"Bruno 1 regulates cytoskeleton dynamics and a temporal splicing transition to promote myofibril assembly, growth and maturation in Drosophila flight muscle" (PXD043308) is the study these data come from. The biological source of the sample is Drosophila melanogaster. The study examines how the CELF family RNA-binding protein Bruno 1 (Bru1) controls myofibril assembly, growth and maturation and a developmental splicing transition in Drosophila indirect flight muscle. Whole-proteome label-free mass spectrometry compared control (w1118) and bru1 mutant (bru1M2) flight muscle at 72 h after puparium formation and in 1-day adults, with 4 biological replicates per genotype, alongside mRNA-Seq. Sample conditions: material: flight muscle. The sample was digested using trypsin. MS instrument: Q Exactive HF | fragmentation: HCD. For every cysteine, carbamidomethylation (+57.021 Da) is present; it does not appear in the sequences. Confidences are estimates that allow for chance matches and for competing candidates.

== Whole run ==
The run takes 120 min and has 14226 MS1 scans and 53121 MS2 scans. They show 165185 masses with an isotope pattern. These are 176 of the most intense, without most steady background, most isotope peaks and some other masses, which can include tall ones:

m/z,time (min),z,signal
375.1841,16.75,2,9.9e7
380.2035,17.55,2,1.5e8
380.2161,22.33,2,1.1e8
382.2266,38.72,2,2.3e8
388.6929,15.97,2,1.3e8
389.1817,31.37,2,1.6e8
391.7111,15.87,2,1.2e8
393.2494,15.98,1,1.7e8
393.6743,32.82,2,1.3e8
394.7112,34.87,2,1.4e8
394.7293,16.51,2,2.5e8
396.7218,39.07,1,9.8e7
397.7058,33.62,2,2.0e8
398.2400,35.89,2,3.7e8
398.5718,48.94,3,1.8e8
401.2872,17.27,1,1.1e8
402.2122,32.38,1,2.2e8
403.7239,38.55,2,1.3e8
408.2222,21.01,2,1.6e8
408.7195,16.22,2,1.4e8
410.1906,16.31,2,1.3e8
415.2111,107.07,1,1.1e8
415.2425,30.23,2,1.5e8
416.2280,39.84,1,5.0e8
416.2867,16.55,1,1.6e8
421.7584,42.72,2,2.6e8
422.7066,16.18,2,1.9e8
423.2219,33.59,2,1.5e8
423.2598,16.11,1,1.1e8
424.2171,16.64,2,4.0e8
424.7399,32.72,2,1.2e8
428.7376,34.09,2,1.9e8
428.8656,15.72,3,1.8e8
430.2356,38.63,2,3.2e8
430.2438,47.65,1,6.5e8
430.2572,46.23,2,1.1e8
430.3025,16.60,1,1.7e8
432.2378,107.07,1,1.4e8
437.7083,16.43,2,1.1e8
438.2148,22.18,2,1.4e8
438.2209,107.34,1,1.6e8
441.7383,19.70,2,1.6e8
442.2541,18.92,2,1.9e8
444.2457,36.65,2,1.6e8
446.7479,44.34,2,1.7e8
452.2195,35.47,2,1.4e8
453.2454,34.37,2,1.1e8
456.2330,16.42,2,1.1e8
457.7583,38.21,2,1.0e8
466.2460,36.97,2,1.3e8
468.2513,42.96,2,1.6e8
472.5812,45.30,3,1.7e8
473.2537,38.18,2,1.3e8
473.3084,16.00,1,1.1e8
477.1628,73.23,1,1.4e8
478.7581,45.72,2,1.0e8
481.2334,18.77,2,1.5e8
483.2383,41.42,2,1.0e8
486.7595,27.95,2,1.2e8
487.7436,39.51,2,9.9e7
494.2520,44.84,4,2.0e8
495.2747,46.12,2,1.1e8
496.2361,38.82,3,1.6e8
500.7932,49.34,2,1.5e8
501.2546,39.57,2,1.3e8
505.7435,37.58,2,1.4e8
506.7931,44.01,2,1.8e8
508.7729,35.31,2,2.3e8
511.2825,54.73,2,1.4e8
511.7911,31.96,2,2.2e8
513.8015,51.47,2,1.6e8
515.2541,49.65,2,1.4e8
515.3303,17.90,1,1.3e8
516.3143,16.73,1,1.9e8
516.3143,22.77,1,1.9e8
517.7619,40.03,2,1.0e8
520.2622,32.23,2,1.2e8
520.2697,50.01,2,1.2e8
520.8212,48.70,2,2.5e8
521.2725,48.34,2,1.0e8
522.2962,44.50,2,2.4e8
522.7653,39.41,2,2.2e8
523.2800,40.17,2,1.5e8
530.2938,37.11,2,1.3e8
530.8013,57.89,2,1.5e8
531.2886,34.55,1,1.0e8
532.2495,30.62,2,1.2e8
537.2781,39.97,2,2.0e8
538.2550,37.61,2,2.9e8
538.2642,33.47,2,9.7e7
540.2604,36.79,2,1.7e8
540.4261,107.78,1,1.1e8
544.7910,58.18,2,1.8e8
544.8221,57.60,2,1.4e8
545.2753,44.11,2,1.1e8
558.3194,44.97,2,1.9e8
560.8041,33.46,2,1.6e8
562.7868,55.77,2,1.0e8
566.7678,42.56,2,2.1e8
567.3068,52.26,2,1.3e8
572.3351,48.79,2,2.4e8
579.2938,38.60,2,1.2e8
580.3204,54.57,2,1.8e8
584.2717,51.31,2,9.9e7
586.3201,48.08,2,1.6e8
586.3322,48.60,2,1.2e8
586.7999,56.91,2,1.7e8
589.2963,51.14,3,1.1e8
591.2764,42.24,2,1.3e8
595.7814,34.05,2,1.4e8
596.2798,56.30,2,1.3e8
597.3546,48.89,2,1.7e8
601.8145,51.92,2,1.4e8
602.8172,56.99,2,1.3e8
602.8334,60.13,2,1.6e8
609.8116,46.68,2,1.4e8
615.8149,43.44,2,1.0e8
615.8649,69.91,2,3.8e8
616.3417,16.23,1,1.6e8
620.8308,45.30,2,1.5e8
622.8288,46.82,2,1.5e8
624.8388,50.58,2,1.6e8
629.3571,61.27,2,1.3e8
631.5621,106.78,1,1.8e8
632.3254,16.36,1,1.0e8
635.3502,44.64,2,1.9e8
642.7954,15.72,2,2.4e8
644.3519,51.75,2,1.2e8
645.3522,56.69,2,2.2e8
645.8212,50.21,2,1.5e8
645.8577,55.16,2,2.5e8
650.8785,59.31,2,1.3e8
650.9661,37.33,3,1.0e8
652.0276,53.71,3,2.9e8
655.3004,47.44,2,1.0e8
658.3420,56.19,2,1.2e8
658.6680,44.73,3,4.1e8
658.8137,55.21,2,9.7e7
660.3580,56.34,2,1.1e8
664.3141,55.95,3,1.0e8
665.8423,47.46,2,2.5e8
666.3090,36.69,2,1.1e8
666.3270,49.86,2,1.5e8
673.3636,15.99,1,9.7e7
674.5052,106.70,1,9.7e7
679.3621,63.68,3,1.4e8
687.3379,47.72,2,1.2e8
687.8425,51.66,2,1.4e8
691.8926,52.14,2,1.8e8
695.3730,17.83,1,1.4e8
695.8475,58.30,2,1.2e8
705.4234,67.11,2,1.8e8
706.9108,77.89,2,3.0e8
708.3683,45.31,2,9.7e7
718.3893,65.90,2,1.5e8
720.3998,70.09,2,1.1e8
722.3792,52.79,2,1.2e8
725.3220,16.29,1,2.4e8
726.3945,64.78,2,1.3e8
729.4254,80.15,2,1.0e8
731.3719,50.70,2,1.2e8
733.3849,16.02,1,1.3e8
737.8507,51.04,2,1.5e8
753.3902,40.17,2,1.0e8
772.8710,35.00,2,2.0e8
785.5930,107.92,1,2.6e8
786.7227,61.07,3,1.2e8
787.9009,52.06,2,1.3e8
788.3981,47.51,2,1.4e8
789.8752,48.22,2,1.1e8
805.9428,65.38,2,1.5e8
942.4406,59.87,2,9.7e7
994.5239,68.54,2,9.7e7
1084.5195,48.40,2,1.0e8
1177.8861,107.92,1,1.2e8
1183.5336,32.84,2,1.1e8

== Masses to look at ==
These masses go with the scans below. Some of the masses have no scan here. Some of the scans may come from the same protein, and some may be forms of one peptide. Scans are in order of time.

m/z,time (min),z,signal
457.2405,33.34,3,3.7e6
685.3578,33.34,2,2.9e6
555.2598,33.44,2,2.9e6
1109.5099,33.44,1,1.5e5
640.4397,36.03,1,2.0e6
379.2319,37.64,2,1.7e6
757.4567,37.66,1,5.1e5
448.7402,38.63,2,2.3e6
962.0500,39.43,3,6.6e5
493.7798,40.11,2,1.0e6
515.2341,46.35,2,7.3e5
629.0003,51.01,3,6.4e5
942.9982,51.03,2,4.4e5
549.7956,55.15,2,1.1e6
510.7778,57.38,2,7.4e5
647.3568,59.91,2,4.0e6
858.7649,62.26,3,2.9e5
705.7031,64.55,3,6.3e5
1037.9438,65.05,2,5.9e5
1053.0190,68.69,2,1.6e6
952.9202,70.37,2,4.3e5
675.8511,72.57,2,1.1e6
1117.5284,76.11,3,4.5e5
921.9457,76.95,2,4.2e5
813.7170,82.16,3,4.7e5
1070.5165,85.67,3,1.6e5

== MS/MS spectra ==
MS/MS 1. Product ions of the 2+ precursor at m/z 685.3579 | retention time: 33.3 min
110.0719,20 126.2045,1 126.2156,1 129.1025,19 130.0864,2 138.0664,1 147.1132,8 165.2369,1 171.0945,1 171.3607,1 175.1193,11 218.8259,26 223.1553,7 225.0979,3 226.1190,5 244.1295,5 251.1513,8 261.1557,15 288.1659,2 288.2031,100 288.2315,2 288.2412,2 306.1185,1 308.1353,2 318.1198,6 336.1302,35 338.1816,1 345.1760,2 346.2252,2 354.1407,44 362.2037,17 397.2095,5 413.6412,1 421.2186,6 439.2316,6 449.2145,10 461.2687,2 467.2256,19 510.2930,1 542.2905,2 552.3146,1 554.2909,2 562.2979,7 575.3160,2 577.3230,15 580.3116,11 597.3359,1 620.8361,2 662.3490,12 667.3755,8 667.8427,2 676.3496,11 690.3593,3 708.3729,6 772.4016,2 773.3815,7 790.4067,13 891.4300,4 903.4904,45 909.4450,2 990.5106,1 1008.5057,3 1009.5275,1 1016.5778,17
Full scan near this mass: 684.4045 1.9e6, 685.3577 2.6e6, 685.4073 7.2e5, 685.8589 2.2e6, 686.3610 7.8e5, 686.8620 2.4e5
Candidate peptides:
1. ESHILQSNVTNK (0.99)
Peaks accounted for: 110.0719 [imm(H)]; 129.1025 [y1-H2O]; 130.0864 [y1-NH3]; 147.1132 [y1]; 223.1553 [internal HI-CO]; 225.0979 [internal SH]; 244.1295 [y2-NH3]; 251.1513 [internal HI]; 261.1557 [y2]; 336.1302 [b3-H2O]; 338.1816 [internal SHI]; 345.1760 [y3-NH3]; 354.1407 [b3]; 362.2037 [y3]; 439.2316 [a4]; 449.2145 [b4-H2O]; 461.2687 [y4]; 467.2256 [b4]; 552.3146 [a5]; 562.2979 [b5-H2O]; 575.3160 [y5]; 577.3230 [y10²⁺]; 580.3116 [b5]; 620.8361 [y11²⁺]; 662.3490 [y6]; 676.3496 [prec-H2O²⁺]; 690.3593 [b6-H2O]; 708.3729 [b6]; 772.4016 [y7-H2O]; 773.3815 [y7-NH3]; 790.4067 [y7]; 891.4300 [b8-H2O]; 903.4904 [y8]; 909.4450 [b8]; 990.5106 [b9-H2O]; 1008.5057 [b9]; 1016.5778 [y9]

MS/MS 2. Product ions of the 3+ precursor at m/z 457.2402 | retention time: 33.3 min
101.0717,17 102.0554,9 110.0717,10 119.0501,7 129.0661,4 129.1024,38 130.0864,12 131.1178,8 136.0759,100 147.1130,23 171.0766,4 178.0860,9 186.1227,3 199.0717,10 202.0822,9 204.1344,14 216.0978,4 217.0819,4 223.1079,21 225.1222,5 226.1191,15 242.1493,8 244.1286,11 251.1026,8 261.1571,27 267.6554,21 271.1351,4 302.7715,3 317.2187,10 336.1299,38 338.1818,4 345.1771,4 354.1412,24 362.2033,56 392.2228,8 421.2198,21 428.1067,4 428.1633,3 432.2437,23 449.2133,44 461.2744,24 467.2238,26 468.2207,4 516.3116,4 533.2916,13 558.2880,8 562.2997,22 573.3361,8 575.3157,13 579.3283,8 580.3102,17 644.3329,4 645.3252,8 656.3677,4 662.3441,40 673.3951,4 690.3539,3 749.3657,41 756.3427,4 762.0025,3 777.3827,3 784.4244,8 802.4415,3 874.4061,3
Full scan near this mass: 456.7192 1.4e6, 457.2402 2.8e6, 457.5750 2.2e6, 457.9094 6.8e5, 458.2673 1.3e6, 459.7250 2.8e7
Same neutral mass as scan 1, at another charge and at about the same time. Shared peaks include that scan's b4, b5, y1, y2, y3, y4, y5 and y6.
Candidate peptides:
1. ESHILQSNVTNK (0.99)
Peaks accounted for: 101.0717 [imm(Q)]; 102.0554 [a1]; 110.0717 [imm(H)]; 129.1024 [y1-H2O]; 130.0864 [y1-NH3]; 147.1130 [y1]; 199.0717 [b2-H2O]; 202.0822 [internal SN]; 216.0978 [internal QS]; 217.0819 [b2]; 242.1493 [internal LQ]; 244.1286 [y2-NH3]; 261.1571 [y2]; 336.1299 [b3-H2O]; 338.1818 [internal SHI]; 345.1771 [y3-NH3]; 354.1412 [b3]; 362.2033 [y3]; 449.2133 [b4-H2O]; 461.2744 [y4]; 467.2238 [b4]; 558.2880 [y5-NH3]; 562.2997 [b5-H2O]; 575.3157 [y5]; 580.3102 [b5]; 644.3329 [y6-H2O]; 645.3252 [y6-NH3]; 662.3441 [y6]; 690.3539 [b6-H2O]; 777.3827 [b7-H2O]

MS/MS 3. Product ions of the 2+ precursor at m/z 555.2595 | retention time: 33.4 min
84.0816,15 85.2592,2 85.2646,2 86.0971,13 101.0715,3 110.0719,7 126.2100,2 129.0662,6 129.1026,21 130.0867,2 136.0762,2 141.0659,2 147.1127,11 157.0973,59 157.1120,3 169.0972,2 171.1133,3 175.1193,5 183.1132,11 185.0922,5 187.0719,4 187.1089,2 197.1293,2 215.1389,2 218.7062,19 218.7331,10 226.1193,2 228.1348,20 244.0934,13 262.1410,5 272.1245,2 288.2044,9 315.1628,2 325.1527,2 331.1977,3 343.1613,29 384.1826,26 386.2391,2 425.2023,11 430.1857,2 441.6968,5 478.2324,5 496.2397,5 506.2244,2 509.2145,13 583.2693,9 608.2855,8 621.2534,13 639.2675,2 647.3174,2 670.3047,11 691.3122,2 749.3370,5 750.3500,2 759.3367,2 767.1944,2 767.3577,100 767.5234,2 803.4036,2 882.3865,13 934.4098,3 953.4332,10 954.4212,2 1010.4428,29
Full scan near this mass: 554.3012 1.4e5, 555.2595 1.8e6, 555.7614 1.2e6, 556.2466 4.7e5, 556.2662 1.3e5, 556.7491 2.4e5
Candidate peptides:
1. VGADPSSAYDK (0.99)
Peaks accounted for: 84.0816 [imm(K-NH3)]; 101.0715 [internal GA-CO]; 129.0662 [internal GA]; 129.1026 [a2]; 130.0867 [y1-NH3]; 136.0762 [imm(Y)]; 147.1127 [y1]; 157.0973 [b2]; 185.0922 [internal PS]; 187.0719 [internal AD]; 228.1348 [b3]; 244.0934 [internal GAD]; 262.1410 [y2]; 272.1245 [internal PSS]; 325.1527 [b4-H2O]; 343.1613 [b4]; 384.1826 [y7²⁺]; 425.2023 [y3]; 441.6968 [y8²⁺]; 478.2324 [y4-H2O]; 496.2397 [y4]; 506.2244 [internal PSSAY]; 583.2693 [y5]; 621.2534 [internal PSSAYD]; 670.3047 [y6]; 767.3577 [y7]; 882.3865 [y8]; 953.4332 [y9]; 1010.4428 [y10]

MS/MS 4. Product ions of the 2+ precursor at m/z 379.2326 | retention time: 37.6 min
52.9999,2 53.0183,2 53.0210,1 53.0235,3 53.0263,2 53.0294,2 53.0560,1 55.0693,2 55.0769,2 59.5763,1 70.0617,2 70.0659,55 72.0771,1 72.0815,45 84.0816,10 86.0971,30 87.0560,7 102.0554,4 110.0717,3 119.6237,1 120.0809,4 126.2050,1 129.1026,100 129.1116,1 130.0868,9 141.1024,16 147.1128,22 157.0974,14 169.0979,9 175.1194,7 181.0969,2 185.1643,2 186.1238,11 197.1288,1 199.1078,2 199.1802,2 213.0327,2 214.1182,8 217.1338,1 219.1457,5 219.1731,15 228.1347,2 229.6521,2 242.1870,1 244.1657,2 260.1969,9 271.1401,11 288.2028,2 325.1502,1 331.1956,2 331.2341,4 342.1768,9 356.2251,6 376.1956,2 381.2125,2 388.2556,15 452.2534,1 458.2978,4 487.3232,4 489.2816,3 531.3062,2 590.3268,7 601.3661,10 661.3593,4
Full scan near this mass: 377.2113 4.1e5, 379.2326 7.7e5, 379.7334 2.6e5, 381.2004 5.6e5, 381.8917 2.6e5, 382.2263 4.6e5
Candidate peptides:
1. GVNVGALK (0.99)
Peaks accounted for: 72.0815 [imm(V)]; 84.0816 [imm(K-NH3)]; 86.0971 [imm(L/I)]; 87.0560 [imm(N)]; 129.1026 [a2]; 130.0868 [y1-NH3]; 147.1128 [y1]; 157.0974 [b2]; 186.1238 [internal VN-CO]; 214.1182 [internal VN]; 228.1347 [internal VGA]; 242.1870 [y2-H2O]; 244.1657 [y5²⁺]; 260.1969 [y2]; 271.1401 [b3]; 331.2341 [y3]; 342.1768 [internal NVGA]; 388.2556 [y4]; 487.3232 [y5]; 601.3661 [y6]

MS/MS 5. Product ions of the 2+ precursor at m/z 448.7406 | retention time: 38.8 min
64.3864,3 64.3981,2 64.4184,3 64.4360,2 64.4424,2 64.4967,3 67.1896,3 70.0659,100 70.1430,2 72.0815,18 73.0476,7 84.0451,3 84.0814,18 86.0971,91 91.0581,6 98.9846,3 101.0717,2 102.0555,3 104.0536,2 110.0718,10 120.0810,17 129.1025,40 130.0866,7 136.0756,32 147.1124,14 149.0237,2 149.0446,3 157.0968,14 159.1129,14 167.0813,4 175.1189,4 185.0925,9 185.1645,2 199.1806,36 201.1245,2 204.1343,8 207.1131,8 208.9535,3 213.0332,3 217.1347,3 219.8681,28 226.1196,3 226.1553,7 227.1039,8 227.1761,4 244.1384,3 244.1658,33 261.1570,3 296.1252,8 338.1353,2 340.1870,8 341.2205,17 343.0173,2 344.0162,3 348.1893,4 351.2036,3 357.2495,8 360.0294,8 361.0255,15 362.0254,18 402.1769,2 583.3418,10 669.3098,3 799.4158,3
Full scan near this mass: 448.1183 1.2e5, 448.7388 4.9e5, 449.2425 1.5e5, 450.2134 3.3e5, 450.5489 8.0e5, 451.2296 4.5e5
Candidate peptides:
1. PSEPELPK (0.99)
Peaks accounted for: 70.0659 [imm(P)]; 84.0451 [imm(E-H2O)]; 84.0814 [imm(K-NH3)]; 86.0971 [imm(L/I)]; 102.0555 [imm(E)]; 129.1025 [y1-H2O]; 130.0866 [y1-NH3]; 147.1124 [y1]; 157.0968 [a2]; 167.0813 [b2-H2O]; 185.0925 [b2]; 226.1553 [y2-H2O]; 227.1039 [internal EP]; 244.1658 [y2]; 296.1252 [b3-H2O]; 340.1870 [internal PEL]; 348.1893 [y6-NH3²⁺]; 357.2495 [y3]; 583.3418 [y5]; 799.4158 [y7]

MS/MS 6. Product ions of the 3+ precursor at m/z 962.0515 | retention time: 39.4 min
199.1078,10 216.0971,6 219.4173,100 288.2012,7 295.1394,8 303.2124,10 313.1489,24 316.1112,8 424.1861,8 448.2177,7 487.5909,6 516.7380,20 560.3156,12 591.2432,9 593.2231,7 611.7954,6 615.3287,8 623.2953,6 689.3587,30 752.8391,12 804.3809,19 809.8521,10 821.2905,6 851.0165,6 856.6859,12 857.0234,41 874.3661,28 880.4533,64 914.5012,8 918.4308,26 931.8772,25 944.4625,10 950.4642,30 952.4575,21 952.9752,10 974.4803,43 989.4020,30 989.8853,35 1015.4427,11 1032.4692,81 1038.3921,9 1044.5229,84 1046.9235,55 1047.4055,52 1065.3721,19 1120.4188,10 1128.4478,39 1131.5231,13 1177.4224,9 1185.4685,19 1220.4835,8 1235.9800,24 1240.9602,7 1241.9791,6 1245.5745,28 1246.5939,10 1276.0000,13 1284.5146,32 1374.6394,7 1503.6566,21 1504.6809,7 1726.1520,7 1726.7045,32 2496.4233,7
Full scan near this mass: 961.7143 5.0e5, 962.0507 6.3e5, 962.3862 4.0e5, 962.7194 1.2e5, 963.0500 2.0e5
Candidate peptides:
1. GEEPTNYDDDEDEENVNNDEQERK as its M+1 isotope (0.99)
Peaks accounted for: 199.1078 [internal PT]; 216.0971 [internal TN]; 295.1394 [internal PTN-H2O]; 303.2124 [y2]; 313.1489 [internal PTN]; 316.1112 [b3]; 516.7380 [y8²⁺]; 560.3156 [y4]; 591.2432 [internal PTNYD]; 623.2953 [y10²⁺]; 689.3587 [y5]; 804.3809 [y6]; 809.8521 [y13²⁺]; 874.3661 [y14²⁺]; 918.4308 [y7]; 931.8772 [y15²⁺]; 989.4020 [y16²⁺]; 1015.4427 [y8-NH3]; 1032.4692 [y8]; 1038.3921 [y17-NH3²⁺]; 1046.9235 [y17²⁺]; 1128.4478 [y18²⁺]; 1131.5231 [y9]; 1185.4685 [y19²⁺]; 1235.9800 [y20²⁺]; 1245.5745 [y10]; 1276.0000 [y21-NH3²⁺]; 1284.5146 [y21²⁺]; 1374.6394 [y11]; 1503.6566 [y12]

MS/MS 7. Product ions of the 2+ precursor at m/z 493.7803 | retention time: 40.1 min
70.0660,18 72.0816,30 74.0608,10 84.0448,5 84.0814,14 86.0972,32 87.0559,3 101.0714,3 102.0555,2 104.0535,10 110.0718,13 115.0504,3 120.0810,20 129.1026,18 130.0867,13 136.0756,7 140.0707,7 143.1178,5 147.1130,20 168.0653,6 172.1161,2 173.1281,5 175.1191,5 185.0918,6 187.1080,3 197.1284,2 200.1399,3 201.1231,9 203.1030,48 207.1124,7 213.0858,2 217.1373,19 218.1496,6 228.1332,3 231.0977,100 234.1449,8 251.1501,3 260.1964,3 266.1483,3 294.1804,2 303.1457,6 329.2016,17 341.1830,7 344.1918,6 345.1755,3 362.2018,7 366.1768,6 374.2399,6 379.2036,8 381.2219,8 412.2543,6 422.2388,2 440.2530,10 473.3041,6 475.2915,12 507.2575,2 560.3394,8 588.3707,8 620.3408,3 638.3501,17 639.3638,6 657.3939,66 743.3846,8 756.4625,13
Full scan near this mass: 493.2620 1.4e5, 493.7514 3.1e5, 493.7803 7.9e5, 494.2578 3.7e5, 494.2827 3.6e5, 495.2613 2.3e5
Candidate peptides:
1. TEVPSVGVAK (0.99)
Peaks accounted for: 70.0660 [imm(P)]; 72.0816 [imm(V)]; 74.0608 [a1]; 84.0448 [imm(E-H2O)]; 84.0814 [imm(K-NH3)]; 102.0555 [imm(E)]; 129.1026 [y1-H2O]; 130.0867 [y1-NH3]; 147.1130 [y1]; 185.0918 [internal PS]; 187.1080 [internal SV]; 197.1284 [internal VP]; 200.1399 [y2-H2O]; 201.1231 [y2-NH3]; 203.1030 [a2]; 213.0858 [b2-H2O]; 218.1496 [y2]; 228.1332 [internal GVA]; 231.0977 [b2]; 329.2016 [y7²⁺]; 341.1830 [internal PSVG]; 374.2399 [y4]; 440.2530 [internal PSVGV]; 473.3041 [y5]; 560.3394 [y6]; 657.3939 [y7]; 756.4625 [y8]

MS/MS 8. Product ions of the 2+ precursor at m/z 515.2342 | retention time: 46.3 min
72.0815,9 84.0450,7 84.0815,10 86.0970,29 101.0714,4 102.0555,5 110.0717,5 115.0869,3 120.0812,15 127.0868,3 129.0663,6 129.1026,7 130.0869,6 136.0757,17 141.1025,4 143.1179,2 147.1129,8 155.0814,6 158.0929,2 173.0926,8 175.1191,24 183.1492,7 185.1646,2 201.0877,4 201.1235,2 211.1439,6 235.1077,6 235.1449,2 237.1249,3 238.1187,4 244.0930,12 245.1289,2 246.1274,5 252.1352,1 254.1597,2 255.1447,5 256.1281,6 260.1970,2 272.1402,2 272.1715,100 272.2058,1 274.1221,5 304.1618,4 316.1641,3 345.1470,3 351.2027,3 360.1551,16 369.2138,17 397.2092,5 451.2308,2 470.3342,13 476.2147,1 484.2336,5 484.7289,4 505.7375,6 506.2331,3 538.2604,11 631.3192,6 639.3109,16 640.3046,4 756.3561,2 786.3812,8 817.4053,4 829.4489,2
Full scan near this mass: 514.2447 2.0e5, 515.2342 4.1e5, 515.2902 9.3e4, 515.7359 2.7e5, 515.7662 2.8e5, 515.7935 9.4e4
Candidate peptides:
1. AGDFTSFER (0.99)
Peaks accounted for: 84.0450 [imm(E-H2O)]; 101.0714 [a2]; 102.0555 [imm(E)]; 120.0812 [imm(F)]; 129.0663 [b2]; 158.0929 [y1-NH3]; 175.1191 [y1]; 244.0930 [b3]; 304.1618 [y2]; 451.2308 [y3]; 506.2331 [prec-H2O²⁺]; 538.2604 [y4]; 639.3109 [y5]; 786.3812 [y6]

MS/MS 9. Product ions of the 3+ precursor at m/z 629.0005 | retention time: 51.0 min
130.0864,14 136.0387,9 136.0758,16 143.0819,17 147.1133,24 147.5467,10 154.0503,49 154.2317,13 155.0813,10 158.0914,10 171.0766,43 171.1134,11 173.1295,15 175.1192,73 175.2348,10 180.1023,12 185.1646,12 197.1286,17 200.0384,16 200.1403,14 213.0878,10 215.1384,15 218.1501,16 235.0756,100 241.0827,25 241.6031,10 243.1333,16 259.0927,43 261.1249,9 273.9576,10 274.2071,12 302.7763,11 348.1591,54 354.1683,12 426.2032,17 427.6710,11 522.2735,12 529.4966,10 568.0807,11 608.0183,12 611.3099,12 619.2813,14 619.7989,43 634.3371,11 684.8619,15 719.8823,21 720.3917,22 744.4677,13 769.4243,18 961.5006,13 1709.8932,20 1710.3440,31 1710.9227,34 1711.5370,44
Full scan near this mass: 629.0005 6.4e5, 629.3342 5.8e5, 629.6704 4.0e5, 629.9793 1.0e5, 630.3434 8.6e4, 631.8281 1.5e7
Candidate peptides:
1. SM[Oxidation]LVATAEANHLTAVAAAK (0.90)
Peaks accounted for: 130.0864 [y1-NH3]; 147.1133 [y1]; 171.0766 [b2-CH4SO]; 200.1403 [y2-H2O]; 218.1501 [y2]; 235.0756 [b2]; 348.1591 [b3]; 719.8823 [y15²⁺]; 744.4677 [y8]; 769.4243 [y16²⁺]

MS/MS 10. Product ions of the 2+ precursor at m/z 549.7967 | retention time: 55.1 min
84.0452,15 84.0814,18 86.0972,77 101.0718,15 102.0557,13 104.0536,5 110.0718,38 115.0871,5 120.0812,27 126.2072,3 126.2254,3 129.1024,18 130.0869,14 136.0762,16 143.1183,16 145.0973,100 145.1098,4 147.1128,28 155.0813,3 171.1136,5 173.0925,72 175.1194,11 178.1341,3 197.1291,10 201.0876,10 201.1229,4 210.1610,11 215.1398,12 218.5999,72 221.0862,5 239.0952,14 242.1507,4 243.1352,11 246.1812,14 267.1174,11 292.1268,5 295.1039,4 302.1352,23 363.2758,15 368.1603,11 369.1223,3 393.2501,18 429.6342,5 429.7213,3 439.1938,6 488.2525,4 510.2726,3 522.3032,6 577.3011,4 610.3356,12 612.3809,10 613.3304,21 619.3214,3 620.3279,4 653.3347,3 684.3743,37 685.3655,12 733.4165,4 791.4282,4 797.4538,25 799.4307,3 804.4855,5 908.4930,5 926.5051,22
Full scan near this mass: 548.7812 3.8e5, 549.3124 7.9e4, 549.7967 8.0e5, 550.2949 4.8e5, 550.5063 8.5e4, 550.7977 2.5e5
Candidate peptides:
1. TAELAGYFVK (0.99)
Peaks accounted for: 84.0452 [imm(E-H2O)]; 84.0814 [imm(K-NH3)]; 86.0972 [imm(L/I)]; 102.0557 [imm(E)]; 120.0812 [imm(F)]; 129.1024 [y1-H2O]; 130.0869 [y1-NH3]; 136.0762 [imm(Y)]; 145.0973 [a2]; 147.1128 [y1]; 155.0813 [b2-H2O]; 173.0925 [b2]; 201.0876 [internal AE]; 215.1398 [internal EL-CO]; 242.1507 [internal LAG]; 243.1352 [internal EL]; 246.1812 [y2]; 302.1352 [b3]; 368.1603 [internal GYF]; 393.2501 [y3]; 613.3304 [y5]; 684.3743 [y6]; 797.4538 [y7]; 908.4930 [y8-H2O]; 926.5051 [y8]

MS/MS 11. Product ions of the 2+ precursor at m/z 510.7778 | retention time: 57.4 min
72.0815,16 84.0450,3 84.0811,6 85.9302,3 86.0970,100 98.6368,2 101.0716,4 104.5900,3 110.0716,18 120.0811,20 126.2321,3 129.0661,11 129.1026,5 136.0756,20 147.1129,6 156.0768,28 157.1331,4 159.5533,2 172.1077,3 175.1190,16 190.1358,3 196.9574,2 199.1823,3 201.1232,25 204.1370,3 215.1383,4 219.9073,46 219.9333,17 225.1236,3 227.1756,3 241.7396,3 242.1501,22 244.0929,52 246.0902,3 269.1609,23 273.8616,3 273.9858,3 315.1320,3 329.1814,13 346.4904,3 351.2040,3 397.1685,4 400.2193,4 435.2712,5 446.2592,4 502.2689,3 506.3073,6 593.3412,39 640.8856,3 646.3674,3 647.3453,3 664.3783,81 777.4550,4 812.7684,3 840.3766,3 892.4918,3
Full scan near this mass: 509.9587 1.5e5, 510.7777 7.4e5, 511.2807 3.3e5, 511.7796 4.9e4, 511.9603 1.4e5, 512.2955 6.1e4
Candidate peptides:
1. AGDIASAFLR (0.99)
Peaks accounted for: 86.0970 [imm(L/I)]; 101.0716 [a2]; 120.0811 [imm(F)]; 129.0661 [b2]; 175.1190 [y1]; 244.0929 [b3]; 435.2712 [y3]; 502.2689 [prec-NH3²⁺]; 506.3073 [y4]; 593.3412 [y5]; 646.3674 [y6-H2O]; 647.3453 [y6-NH3]; 664.3783 [y6]; 777.4550 [y7]; 892.4918 [y8]

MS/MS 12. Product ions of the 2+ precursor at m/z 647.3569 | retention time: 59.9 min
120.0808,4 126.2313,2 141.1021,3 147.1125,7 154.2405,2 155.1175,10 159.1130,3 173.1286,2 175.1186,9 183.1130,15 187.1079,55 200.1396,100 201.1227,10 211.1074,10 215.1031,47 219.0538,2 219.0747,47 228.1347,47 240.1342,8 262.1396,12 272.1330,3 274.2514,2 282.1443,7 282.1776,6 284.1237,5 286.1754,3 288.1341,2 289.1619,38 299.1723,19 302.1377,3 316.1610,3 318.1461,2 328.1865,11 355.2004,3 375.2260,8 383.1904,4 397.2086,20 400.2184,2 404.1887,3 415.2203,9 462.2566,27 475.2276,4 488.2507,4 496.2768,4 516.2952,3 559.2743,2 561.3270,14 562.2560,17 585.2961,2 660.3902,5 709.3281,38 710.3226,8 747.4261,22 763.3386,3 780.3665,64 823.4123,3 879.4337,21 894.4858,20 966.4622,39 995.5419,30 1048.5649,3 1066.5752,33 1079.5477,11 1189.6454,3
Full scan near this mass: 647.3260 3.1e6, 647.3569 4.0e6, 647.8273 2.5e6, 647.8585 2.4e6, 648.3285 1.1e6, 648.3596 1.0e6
Candidate peptides:
1. NLATFSVVSIDK (0.99)
Peaks accounted for: 120.0808 [imm(F)]; 147.1125 [y1]; 159.1130 [internal SV-CO]; 173.1286 [internal SI-CO]; 183.1130 [internal SI-H2O]; 187.1079 [internal SV]; 200.1396 [a2]; 201.1227 [internal SI]; 211.1074 [b2-NH3]; 228.1347 [b2]; 262.1396 [y2]; 282.1443 [b3-NH3]; 286.1754 [internal LAT]; 299.1723 [b3]; 375.2260 [y3]; 383.1904 [b4-NH3]; 400.2184 [b4]; 462.2566 [y4]; 561.3270 [y5]; 660.3902 [y6]; 747.4261 [y7]; 894.4858 [y8]; 995.5419 [y9]; 1048.5649 [y10-H2O]; 1066.5752 [y10]
Apparently also in the isolation window: DVLSVAFSADNR/2 at m/z 647.33, with 175.1186 [y1]; 215.1031 [b2]; 289.1619 [y2]; 328.1865 [b3]; 404.1887 [y3]; 415.2203 [b4]; 475.2276 [y4]; 562.2560 [y5]; 709.3281 [y6]; 780.3665 [y7]; 879.4337 [y8]; 966.4622 [y9]; 1079.5477 [y10]

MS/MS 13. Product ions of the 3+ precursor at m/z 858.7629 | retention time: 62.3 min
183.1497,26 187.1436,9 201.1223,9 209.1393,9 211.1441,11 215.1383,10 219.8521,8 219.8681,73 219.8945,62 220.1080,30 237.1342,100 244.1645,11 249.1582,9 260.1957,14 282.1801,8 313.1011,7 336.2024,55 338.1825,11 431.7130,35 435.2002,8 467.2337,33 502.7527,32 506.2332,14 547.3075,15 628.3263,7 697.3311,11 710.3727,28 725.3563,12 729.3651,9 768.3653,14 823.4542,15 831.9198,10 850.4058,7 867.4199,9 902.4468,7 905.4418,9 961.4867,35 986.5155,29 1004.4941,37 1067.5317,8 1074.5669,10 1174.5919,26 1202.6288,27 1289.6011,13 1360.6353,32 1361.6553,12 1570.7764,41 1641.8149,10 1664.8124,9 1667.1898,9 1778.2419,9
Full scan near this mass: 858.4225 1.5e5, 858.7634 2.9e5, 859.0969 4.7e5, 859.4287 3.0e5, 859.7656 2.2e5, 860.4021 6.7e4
Candidate peptides:
1. VHVYPEHAAPLADGMYLYTADLK (0.99)
Peaks accounted for: 183.1497 [internal PL-CO]; 209.1393 [a2]; 211.1441 [internal PL]; 237.1342 [b2]; 260.1957 [y2]; 282.1801 [internal APL]; 336.2024 [b3]; 431.7130 [b7²⁺]; 435.2002 [internal PEHA]; 467.2337 [b8²⁺]; 502.7527 [b9²⁺]; 506.2332 [internal PEHAA]; 547.3075 [y5]; 710.3727 [y6]; 725.3563 [b6]; 729.3651 [b14²⁺]; 823.4542 [y7]; 986.5155 [y8]; 1004.4941 [b9]; 1174.5919 [y10]; 1289.6011 [y11]; 1360.6353 [y12]; 1570.7764 [y14]; 1641.8149 [y15]

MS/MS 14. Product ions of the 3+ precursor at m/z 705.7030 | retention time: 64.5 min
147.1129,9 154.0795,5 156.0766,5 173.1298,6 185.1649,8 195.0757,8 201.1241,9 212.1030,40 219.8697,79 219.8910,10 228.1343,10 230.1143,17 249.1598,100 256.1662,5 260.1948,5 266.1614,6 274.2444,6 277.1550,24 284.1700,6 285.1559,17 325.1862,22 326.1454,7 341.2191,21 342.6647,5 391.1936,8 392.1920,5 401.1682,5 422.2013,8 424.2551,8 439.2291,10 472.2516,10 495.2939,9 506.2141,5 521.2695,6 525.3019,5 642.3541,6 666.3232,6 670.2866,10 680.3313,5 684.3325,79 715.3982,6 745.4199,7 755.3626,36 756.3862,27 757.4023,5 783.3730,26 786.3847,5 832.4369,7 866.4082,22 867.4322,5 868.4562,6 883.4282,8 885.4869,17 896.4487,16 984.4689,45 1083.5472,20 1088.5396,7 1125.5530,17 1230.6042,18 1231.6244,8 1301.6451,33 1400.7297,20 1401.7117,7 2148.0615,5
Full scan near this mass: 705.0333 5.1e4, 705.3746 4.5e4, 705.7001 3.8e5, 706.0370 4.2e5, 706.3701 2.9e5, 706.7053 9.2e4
Candidate peptides:
1. YINPNLVAFVTQAPDSTHK (0.99)
Peaks accounted for: 147.1129 [y1]; 173.1298 [internal VT-CO]; 201.1241 [internal VT]; 212.1030 [internal NP]; 228.1343 [internal IN]; 230.1143 [internal TQ]; 249.1598 [a2]; 266.1614 [y2-H2O]; 277.1550 [b2]; 284.1700 [y2]; 325.1862 [internal INP]; 326.1454 [internal NPN]; 342.6647 [y6²⁺]; 391.1936 [b3]; 401.1682 [internal PDST]; 424.2551 [internal PNLV]; 439.2291 [internal INPN]; 472.2516 [y4]; 495.2939 [internal PNLVA]; 666.3232 [y6-H2O]; 684.3325 [y6]; 755.3626 [y7]; 757.4023 [y14²⁺]; 866.4082 [y8-NH3]; 868.4562 [b8-NH3]; 883.4282 [y8]; 885.4869 [b8]; 984.4689 [y9]; 1083.5472 [y10]; 1230.6042 [y11]; 1301.6451 [y12]; 1400.7297 [y13]

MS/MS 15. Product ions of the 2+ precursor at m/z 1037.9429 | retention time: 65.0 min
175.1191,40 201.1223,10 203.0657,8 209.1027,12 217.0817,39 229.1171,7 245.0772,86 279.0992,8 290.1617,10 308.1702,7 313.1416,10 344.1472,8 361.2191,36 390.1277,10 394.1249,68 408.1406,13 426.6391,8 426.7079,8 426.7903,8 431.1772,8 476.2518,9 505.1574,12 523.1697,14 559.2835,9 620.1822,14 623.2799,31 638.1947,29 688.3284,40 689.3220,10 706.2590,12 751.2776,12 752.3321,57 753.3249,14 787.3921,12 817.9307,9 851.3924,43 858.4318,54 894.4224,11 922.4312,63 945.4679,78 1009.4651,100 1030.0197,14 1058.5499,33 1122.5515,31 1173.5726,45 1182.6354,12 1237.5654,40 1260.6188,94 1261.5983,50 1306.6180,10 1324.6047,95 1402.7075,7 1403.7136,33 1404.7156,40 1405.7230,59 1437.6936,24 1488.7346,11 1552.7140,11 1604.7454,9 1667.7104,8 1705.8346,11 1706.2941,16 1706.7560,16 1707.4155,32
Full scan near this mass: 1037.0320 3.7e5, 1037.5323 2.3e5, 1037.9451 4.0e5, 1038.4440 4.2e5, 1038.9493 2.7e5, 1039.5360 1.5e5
Candidate peptides:
1. DEYDDLSDLSAVEM[Oxidation]DSVR (0.99)
Peaks accounted for: 175.1191 [y1]; 201.1223 [internal LS]; 203.0657 [internal SD]; 217.0817 [a2]; 229.1171 [internal DL]; 245.0772 [b2]; 279.0992 [internal YD]; 344.1472 [internal DDL]; 361.2191 [y3]; 390.1277 [b3-H2O]; 394.1249 [internal YDD]; 408.1406 [b3]; 431.1772 [internal DDLS]; 476.2518 [y4]; 505.1574 [b4-H2O]; 523.1697 [b4]; 559.2835 [y5-CH4SO]; 620.1822 [b5-H2O]; 623.2799 [y5]; 638.1947 [b5]; 688.3284 [y6-CH4SO]; 751.2776 [b6]; 752.3321 [y6]; 787.3921 [y7-CH4SO]; 851.3924 [y7]; 858.4318 [y8-CH4SO]; 922.4312 [y8]; 945.4679 [y9-CH4SO]; 1009.4651 [y9]; 1058.5499 [y10-CH4SO]; 1122.5515 [y10]; 1173.5726 [y11-CH4SO]; 1237.5654 [y11]; 1324.6047 [y12]; 1437.6936 [y13]; 1552.7140 [y14]

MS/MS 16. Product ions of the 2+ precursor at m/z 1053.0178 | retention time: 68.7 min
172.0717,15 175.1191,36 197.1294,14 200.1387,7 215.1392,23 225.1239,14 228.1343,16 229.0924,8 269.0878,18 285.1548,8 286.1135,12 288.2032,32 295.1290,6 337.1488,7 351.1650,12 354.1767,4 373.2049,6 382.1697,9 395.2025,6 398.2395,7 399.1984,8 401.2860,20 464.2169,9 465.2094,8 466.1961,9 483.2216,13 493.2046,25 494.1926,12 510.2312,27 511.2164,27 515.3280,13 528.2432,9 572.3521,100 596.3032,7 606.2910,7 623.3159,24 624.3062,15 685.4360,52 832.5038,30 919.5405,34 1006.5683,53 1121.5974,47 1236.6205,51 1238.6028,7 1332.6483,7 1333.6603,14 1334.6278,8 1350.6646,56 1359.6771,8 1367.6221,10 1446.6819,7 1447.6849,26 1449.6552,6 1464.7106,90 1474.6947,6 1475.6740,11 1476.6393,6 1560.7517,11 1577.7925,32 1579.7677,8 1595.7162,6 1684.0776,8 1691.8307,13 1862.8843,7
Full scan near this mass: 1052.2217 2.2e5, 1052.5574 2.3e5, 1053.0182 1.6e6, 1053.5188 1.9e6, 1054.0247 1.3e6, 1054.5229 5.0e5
Candidate peptides:
1. EIGNNLNNDDSSFLGNIIR (0.99)
Peaks accounted for: 172.0717 [internal GN]; 175.1191 [y1]; 215.1392 [a2]; 225.1239 [b2-H2O]; 229.0924 [internal NN]; 285.1548 [internal IGN]; 286.1135 [internal GNN]; 288.2032 [y2]; 399.1984 [internal IGNN]; 401.2860 [y3]; 510.2312 [b5-H2O]; 511.2164 [b5-NH3]; 515.3280 [y4]; 528.2432 [b5]; 572.3521 [y5]; 623.3159 [b6-H2O]; 624.3062 [b6-NH3]; 685.4360 [y6]; 832.5038 [y7]; 919.5405 [y8]; 1006.5683 [y9]; 1121.5974 [y10]; 1236.6205 [y11]; 1332.6483 [y12-H2O]; 1350.6646 [y12]; 1447.6849 [y13-NH3]; 1464.7106 [y13]; 1560.7517 [y14-NH3]; 1577.7925 [y14]; 1691.8307 [y15]; 1862.8843 [y17]
Apparently also in the isolation window: GAVIGIDLGTTNSCLAVMEGK/2 at m/z 1053.54, with 228.1343 [b3]; 398.2395 [b5]; 464.2169 [y4]; 1367.6221 [y13]

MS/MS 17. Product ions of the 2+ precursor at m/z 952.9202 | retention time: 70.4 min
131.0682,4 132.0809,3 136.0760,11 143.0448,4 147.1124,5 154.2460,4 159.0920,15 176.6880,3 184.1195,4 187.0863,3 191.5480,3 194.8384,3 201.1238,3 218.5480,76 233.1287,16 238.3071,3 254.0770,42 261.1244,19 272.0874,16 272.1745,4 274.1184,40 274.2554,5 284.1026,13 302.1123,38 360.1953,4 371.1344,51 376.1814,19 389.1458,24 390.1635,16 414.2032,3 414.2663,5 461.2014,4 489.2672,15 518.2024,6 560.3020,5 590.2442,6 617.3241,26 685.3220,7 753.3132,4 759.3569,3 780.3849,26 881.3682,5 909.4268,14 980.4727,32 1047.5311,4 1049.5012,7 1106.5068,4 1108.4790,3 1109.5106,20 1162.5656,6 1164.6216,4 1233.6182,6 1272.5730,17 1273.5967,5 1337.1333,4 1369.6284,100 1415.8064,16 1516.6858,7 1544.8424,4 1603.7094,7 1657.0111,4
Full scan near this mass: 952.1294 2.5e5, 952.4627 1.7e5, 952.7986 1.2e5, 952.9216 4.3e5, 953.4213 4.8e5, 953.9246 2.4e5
Candidate peptides:
1. DWSFPYEAEYGALGGDK (0.99)
Peaks accounted for: 136.0760 [imm(Y)]; 147.1124 [y1]; 159.0920 [imm(W)]; 233.1287 [internal PY-CO]; 261.1244 [internal PY]; 274.1184 [a2]; 284.1026 [b2-H2O]; 302.1123 [b2]; 371.1344 [b3-H2O]; 376.1814 [y4]; 389.1458 [b3]; 390.1635 [internal PYE]; 461.2014 [internal PYEA]; 489.2672 [y5]; 518.2024 [b4-H2O]; 560.3020 [y6]; 590.2442 [internal PYEAE]; 617.3241 [y7]; 685.3220 [y13²⁺]; 780.3849 [y8]; 909.4268 [y9]; 980.4727 [y10]; 1109.5106 [y11]; 1272.5730 [y12]; 1369.6284 [y13]; 1516.6858 [y14]; 1603.7094 [y15]

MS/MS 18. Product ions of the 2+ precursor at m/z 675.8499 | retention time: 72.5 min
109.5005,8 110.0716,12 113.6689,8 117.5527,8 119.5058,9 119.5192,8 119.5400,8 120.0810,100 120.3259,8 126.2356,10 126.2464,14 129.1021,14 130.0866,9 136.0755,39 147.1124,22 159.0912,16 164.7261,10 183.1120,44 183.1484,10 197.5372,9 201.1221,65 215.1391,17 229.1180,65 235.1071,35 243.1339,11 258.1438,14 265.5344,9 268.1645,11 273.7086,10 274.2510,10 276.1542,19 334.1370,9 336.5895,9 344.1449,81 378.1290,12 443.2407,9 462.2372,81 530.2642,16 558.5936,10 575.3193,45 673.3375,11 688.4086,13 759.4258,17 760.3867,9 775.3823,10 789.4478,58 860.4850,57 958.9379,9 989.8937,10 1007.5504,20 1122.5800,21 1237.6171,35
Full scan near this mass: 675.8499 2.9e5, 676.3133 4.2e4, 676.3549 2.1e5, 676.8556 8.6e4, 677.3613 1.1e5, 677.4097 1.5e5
Candidate peptides:
1. LDDFATLLWEK (0.99)
Peaks accounted for: 120.0810 [imm(F)]; 129.1021 [y1-H2O]; 130.0866 [y1-NH3]; 147.1124 [y1]; 159.0912 [imm(W)]; 201.1221 [a2]; 215.1391 [internal TL]; 229.1180 [b2]; 258.1438 [y2-H2O]; 276.1542 [y2]; 334.1370 [internal DFA]; 344.1449 [b3]; 378.1290 [internal DDF]; 462.2372 [y3]; 575.3193 [y4]; 688.4086 [y5]; 789.4478 [y6]; 860.4850 [y7]; 1007.5504 [y8]; 1122.5800 [y9]; 1237.6171 [y10]

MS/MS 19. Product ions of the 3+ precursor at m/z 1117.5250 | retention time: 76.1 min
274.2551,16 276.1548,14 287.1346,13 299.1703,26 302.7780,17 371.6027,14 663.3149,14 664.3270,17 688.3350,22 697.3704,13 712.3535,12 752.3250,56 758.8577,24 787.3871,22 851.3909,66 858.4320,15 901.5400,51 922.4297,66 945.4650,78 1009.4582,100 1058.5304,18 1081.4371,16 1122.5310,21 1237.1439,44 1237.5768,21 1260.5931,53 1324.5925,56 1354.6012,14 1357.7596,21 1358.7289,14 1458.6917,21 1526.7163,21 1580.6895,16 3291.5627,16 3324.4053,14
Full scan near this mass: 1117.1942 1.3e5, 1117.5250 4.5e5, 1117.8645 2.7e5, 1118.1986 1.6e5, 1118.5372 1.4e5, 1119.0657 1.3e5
Candidate peptides:
1. NLATFSVVSIDKDEYDDLSDLSAVEM[Oxidation]DSVR as its M+1 isotope (0.90)
Peaks accounted for: 299.1703 [b3]; 752.3250 [y6]; 787.3871 [y7-CH4SO]; 851.3909 [y7]; 858.4320 [y8-CH4SO]; 922.4297 [y8]; 945.4650 [y9-CH4SO]; 1009.4582 [y9]; 1122.5310 [y10]; 1237.5768 [y11]; 1324.5925 [y12]

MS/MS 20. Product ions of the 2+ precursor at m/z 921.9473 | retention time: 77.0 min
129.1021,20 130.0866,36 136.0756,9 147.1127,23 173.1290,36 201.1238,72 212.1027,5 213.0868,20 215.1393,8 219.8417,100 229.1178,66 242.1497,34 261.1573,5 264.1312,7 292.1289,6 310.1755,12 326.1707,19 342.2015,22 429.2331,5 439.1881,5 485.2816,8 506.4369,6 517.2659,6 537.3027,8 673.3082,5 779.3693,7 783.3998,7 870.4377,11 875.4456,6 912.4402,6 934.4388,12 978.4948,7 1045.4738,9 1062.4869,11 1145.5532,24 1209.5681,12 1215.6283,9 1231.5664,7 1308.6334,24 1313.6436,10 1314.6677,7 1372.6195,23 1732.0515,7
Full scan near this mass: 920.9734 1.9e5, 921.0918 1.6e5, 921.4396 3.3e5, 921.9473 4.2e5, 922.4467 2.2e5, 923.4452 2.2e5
Candidate peptides:
1. DLIQYFQSYM[Oxidation]NIYK as its M+1 isotope (0.99)
Peaks accounted for: 129.1021 [y1-H2O]; 130.0866 [y1-NH3]; 136.0756 [imm(Y)]; 147.1127 [y1]; 201.1238 [a2]; 229.1178 [b2]; 242.1497 [internal IQ]; 264.1312 [internal QY-CO]; 292.1289 [internal QY]; 310.1755 [y2]; 342.2015 [b3]; 537.3027 [y4]; 783.3998 [y6-CH4SO]; 870.4377 [y7-CH4SO]; 912.4402 [prec-H2O²⁺]; 934.4388 [y7]; 1062.4869 [y8]; 1145.5532 [y9-CH4SO]; 1209.5681 [y9]; 1372.6195 [y10]

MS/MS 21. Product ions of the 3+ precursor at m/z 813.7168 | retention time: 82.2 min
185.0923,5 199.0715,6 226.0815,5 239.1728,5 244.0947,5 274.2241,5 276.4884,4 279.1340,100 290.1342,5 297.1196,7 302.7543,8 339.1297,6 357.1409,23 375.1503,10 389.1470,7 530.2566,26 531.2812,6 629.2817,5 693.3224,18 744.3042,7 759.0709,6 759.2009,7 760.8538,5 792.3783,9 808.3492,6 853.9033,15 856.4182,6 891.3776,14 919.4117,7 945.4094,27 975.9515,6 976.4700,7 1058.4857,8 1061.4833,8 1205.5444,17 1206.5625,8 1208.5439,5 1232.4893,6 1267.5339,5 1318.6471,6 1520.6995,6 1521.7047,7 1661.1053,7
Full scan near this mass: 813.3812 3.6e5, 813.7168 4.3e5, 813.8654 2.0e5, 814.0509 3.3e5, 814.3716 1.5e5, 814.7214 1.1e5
Candidate peptides:
1. DTTGILMWSDIFLHDYPNGDK as its M+1 isotope (0.99)
Peaks accounted for: 199.0715 [b2-H2O]; 290.1342 [a3]; 357.1409 [b4-H2O]; 375.1503 [b4]; 389.1470 [internal WSD]; 530.2566 [y5]; 693.3224 [y6]; 760.8538 [y13²⁺]; 808.3492 [y7]; 853.9033 [y14²⁺]; 919.4117 [y15²⁺]; 945.4094 [y8]; 975.9515 [y16²⁺]; 1058.4857 [y9]; 1205.5444 [y10]; 1318.6471 [y11]; 1520.6995 [y13]; 1521.7047 [y13 isotope]

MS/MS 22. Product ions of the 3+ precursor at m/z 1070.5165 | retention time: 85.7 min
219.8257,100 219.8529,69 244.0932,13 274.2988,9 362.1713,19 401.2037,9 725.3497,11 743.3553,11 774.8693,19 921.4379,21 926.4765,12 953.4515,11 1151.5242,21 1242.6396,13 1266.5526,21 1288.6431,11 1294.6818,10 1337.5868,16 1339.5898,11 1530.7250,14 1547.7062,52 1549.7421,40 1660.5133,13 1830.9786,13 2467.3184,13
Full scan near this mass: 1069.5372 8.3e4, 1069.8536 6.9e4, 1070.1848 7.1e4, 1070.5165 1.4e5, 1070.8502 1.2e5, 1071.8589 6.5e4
Candidate peptides:
1. EESLANVIDSQFVDLPLADTEGTLENEMK as its M+2 isotope (0.60)
Peaks accounted for: 362.1713 [internal FVD]; 401.2037 [internal ESLA]; 725.3497 [b7-H2O]; 743.3553 [b7]; 921.4379 [y8]; 953.4515 [b9-H2O]; 1151.5242 [y10]; 1266.5526 [y11]; 1337.5868 [y12]; 1547.7062 [b14]

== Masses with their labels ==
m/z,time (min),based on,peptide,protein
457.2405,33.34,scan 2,ESHILQSNVTNK,MSBP
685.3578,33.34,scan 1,ESHILQSNVTNK,MSBP
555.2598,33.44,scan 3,VGADPSSAYDK,MSBP
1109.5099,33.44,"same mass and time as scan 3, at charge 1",VGADPSSAYDK,MSBP
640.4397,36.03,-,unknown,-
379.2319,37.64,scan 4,GVNVGALK,EMC1
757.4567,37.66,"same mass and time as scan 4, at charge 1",GVNVGALK,EMC1
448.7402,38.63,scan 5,PSEPELPK,MSBP
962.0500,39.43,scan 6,GEEPTNYDDDEDEENVNNDEQERK as its M+1 isotope,MSBP
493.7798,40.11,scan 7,TEVPSVGVAK,MSBP
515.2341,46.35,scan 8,AGDFTSFER,EMC1
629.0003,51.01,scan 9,SM[Oxidation]LVATAEANHLTAVAAAK,atl
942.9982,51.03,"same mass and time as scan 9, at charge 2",SM[Oxidation]LVATAEANHLTAVAAAK,atl
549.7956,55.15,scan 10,TAELAGYFVK,EMC1
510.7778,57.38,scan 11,AGDIASAFLR,a variant or close relative of EMC1
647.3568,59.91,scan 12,NLATFSVVSIDK,MSBP
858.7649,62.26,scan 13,VHVYPEHAAPLADGMYLYTADLK,EMC1
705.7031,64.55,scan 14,YINPNLVAFVTQAPDSTHK,EMC1
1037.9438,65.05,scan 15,DEYDDLSDLSAVEM[Oxidation]DSVR,MSBP
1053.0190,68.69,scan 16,EIGNNLNNDDSSFLGNIIR,MSBP
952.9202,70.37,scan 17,DWSFPYEAEYGALGGDK,atl
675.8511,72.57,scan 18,LDDFATLLWEK,atl
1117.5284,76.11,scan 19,NLATFSVVSIDKDEYDDLSDLSAVEM[Oxidation]DSVR as its M+1 isotope,MSBP
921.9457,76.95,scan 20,DLIQYFQSYM[Oxidation]NIYK as its M+1 isotope,atl
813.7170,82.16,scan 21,DTTGILMWSDIFLHDYPNGDK as its M+1 isotope,atl
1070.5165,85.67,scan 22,EESLANVIDSQFVDLPLADTEGTLENEMK as its M+2 isotope (uncertain),"EMC1, if the peptide is right"

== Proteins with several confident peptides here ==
- Scans 1, 2, 3, 5, 6, 7, 12, 15, 16 and 19: 9 peptides of LD12946p (MSBP, Q9VXM4). These scans cover residues 5-34, 61-78, 135-164, 184-207 and 224-235 of its 248 residues.
- Scans 4, 8, 10, 11, 13 and 14: 6 peptides of ER membrane protein complex subunit 1 (EMC1, Q9VHY6) or of its close relatives. Scan 22 may belong here too.
- Scans 9, 17, 18, 20 and 21: 5 peptides of Atlastin (atl, Q9VC57). These scans cover residues 94-114, 193-209, 299-312, 321-339 and 482-492 of its 541 residues.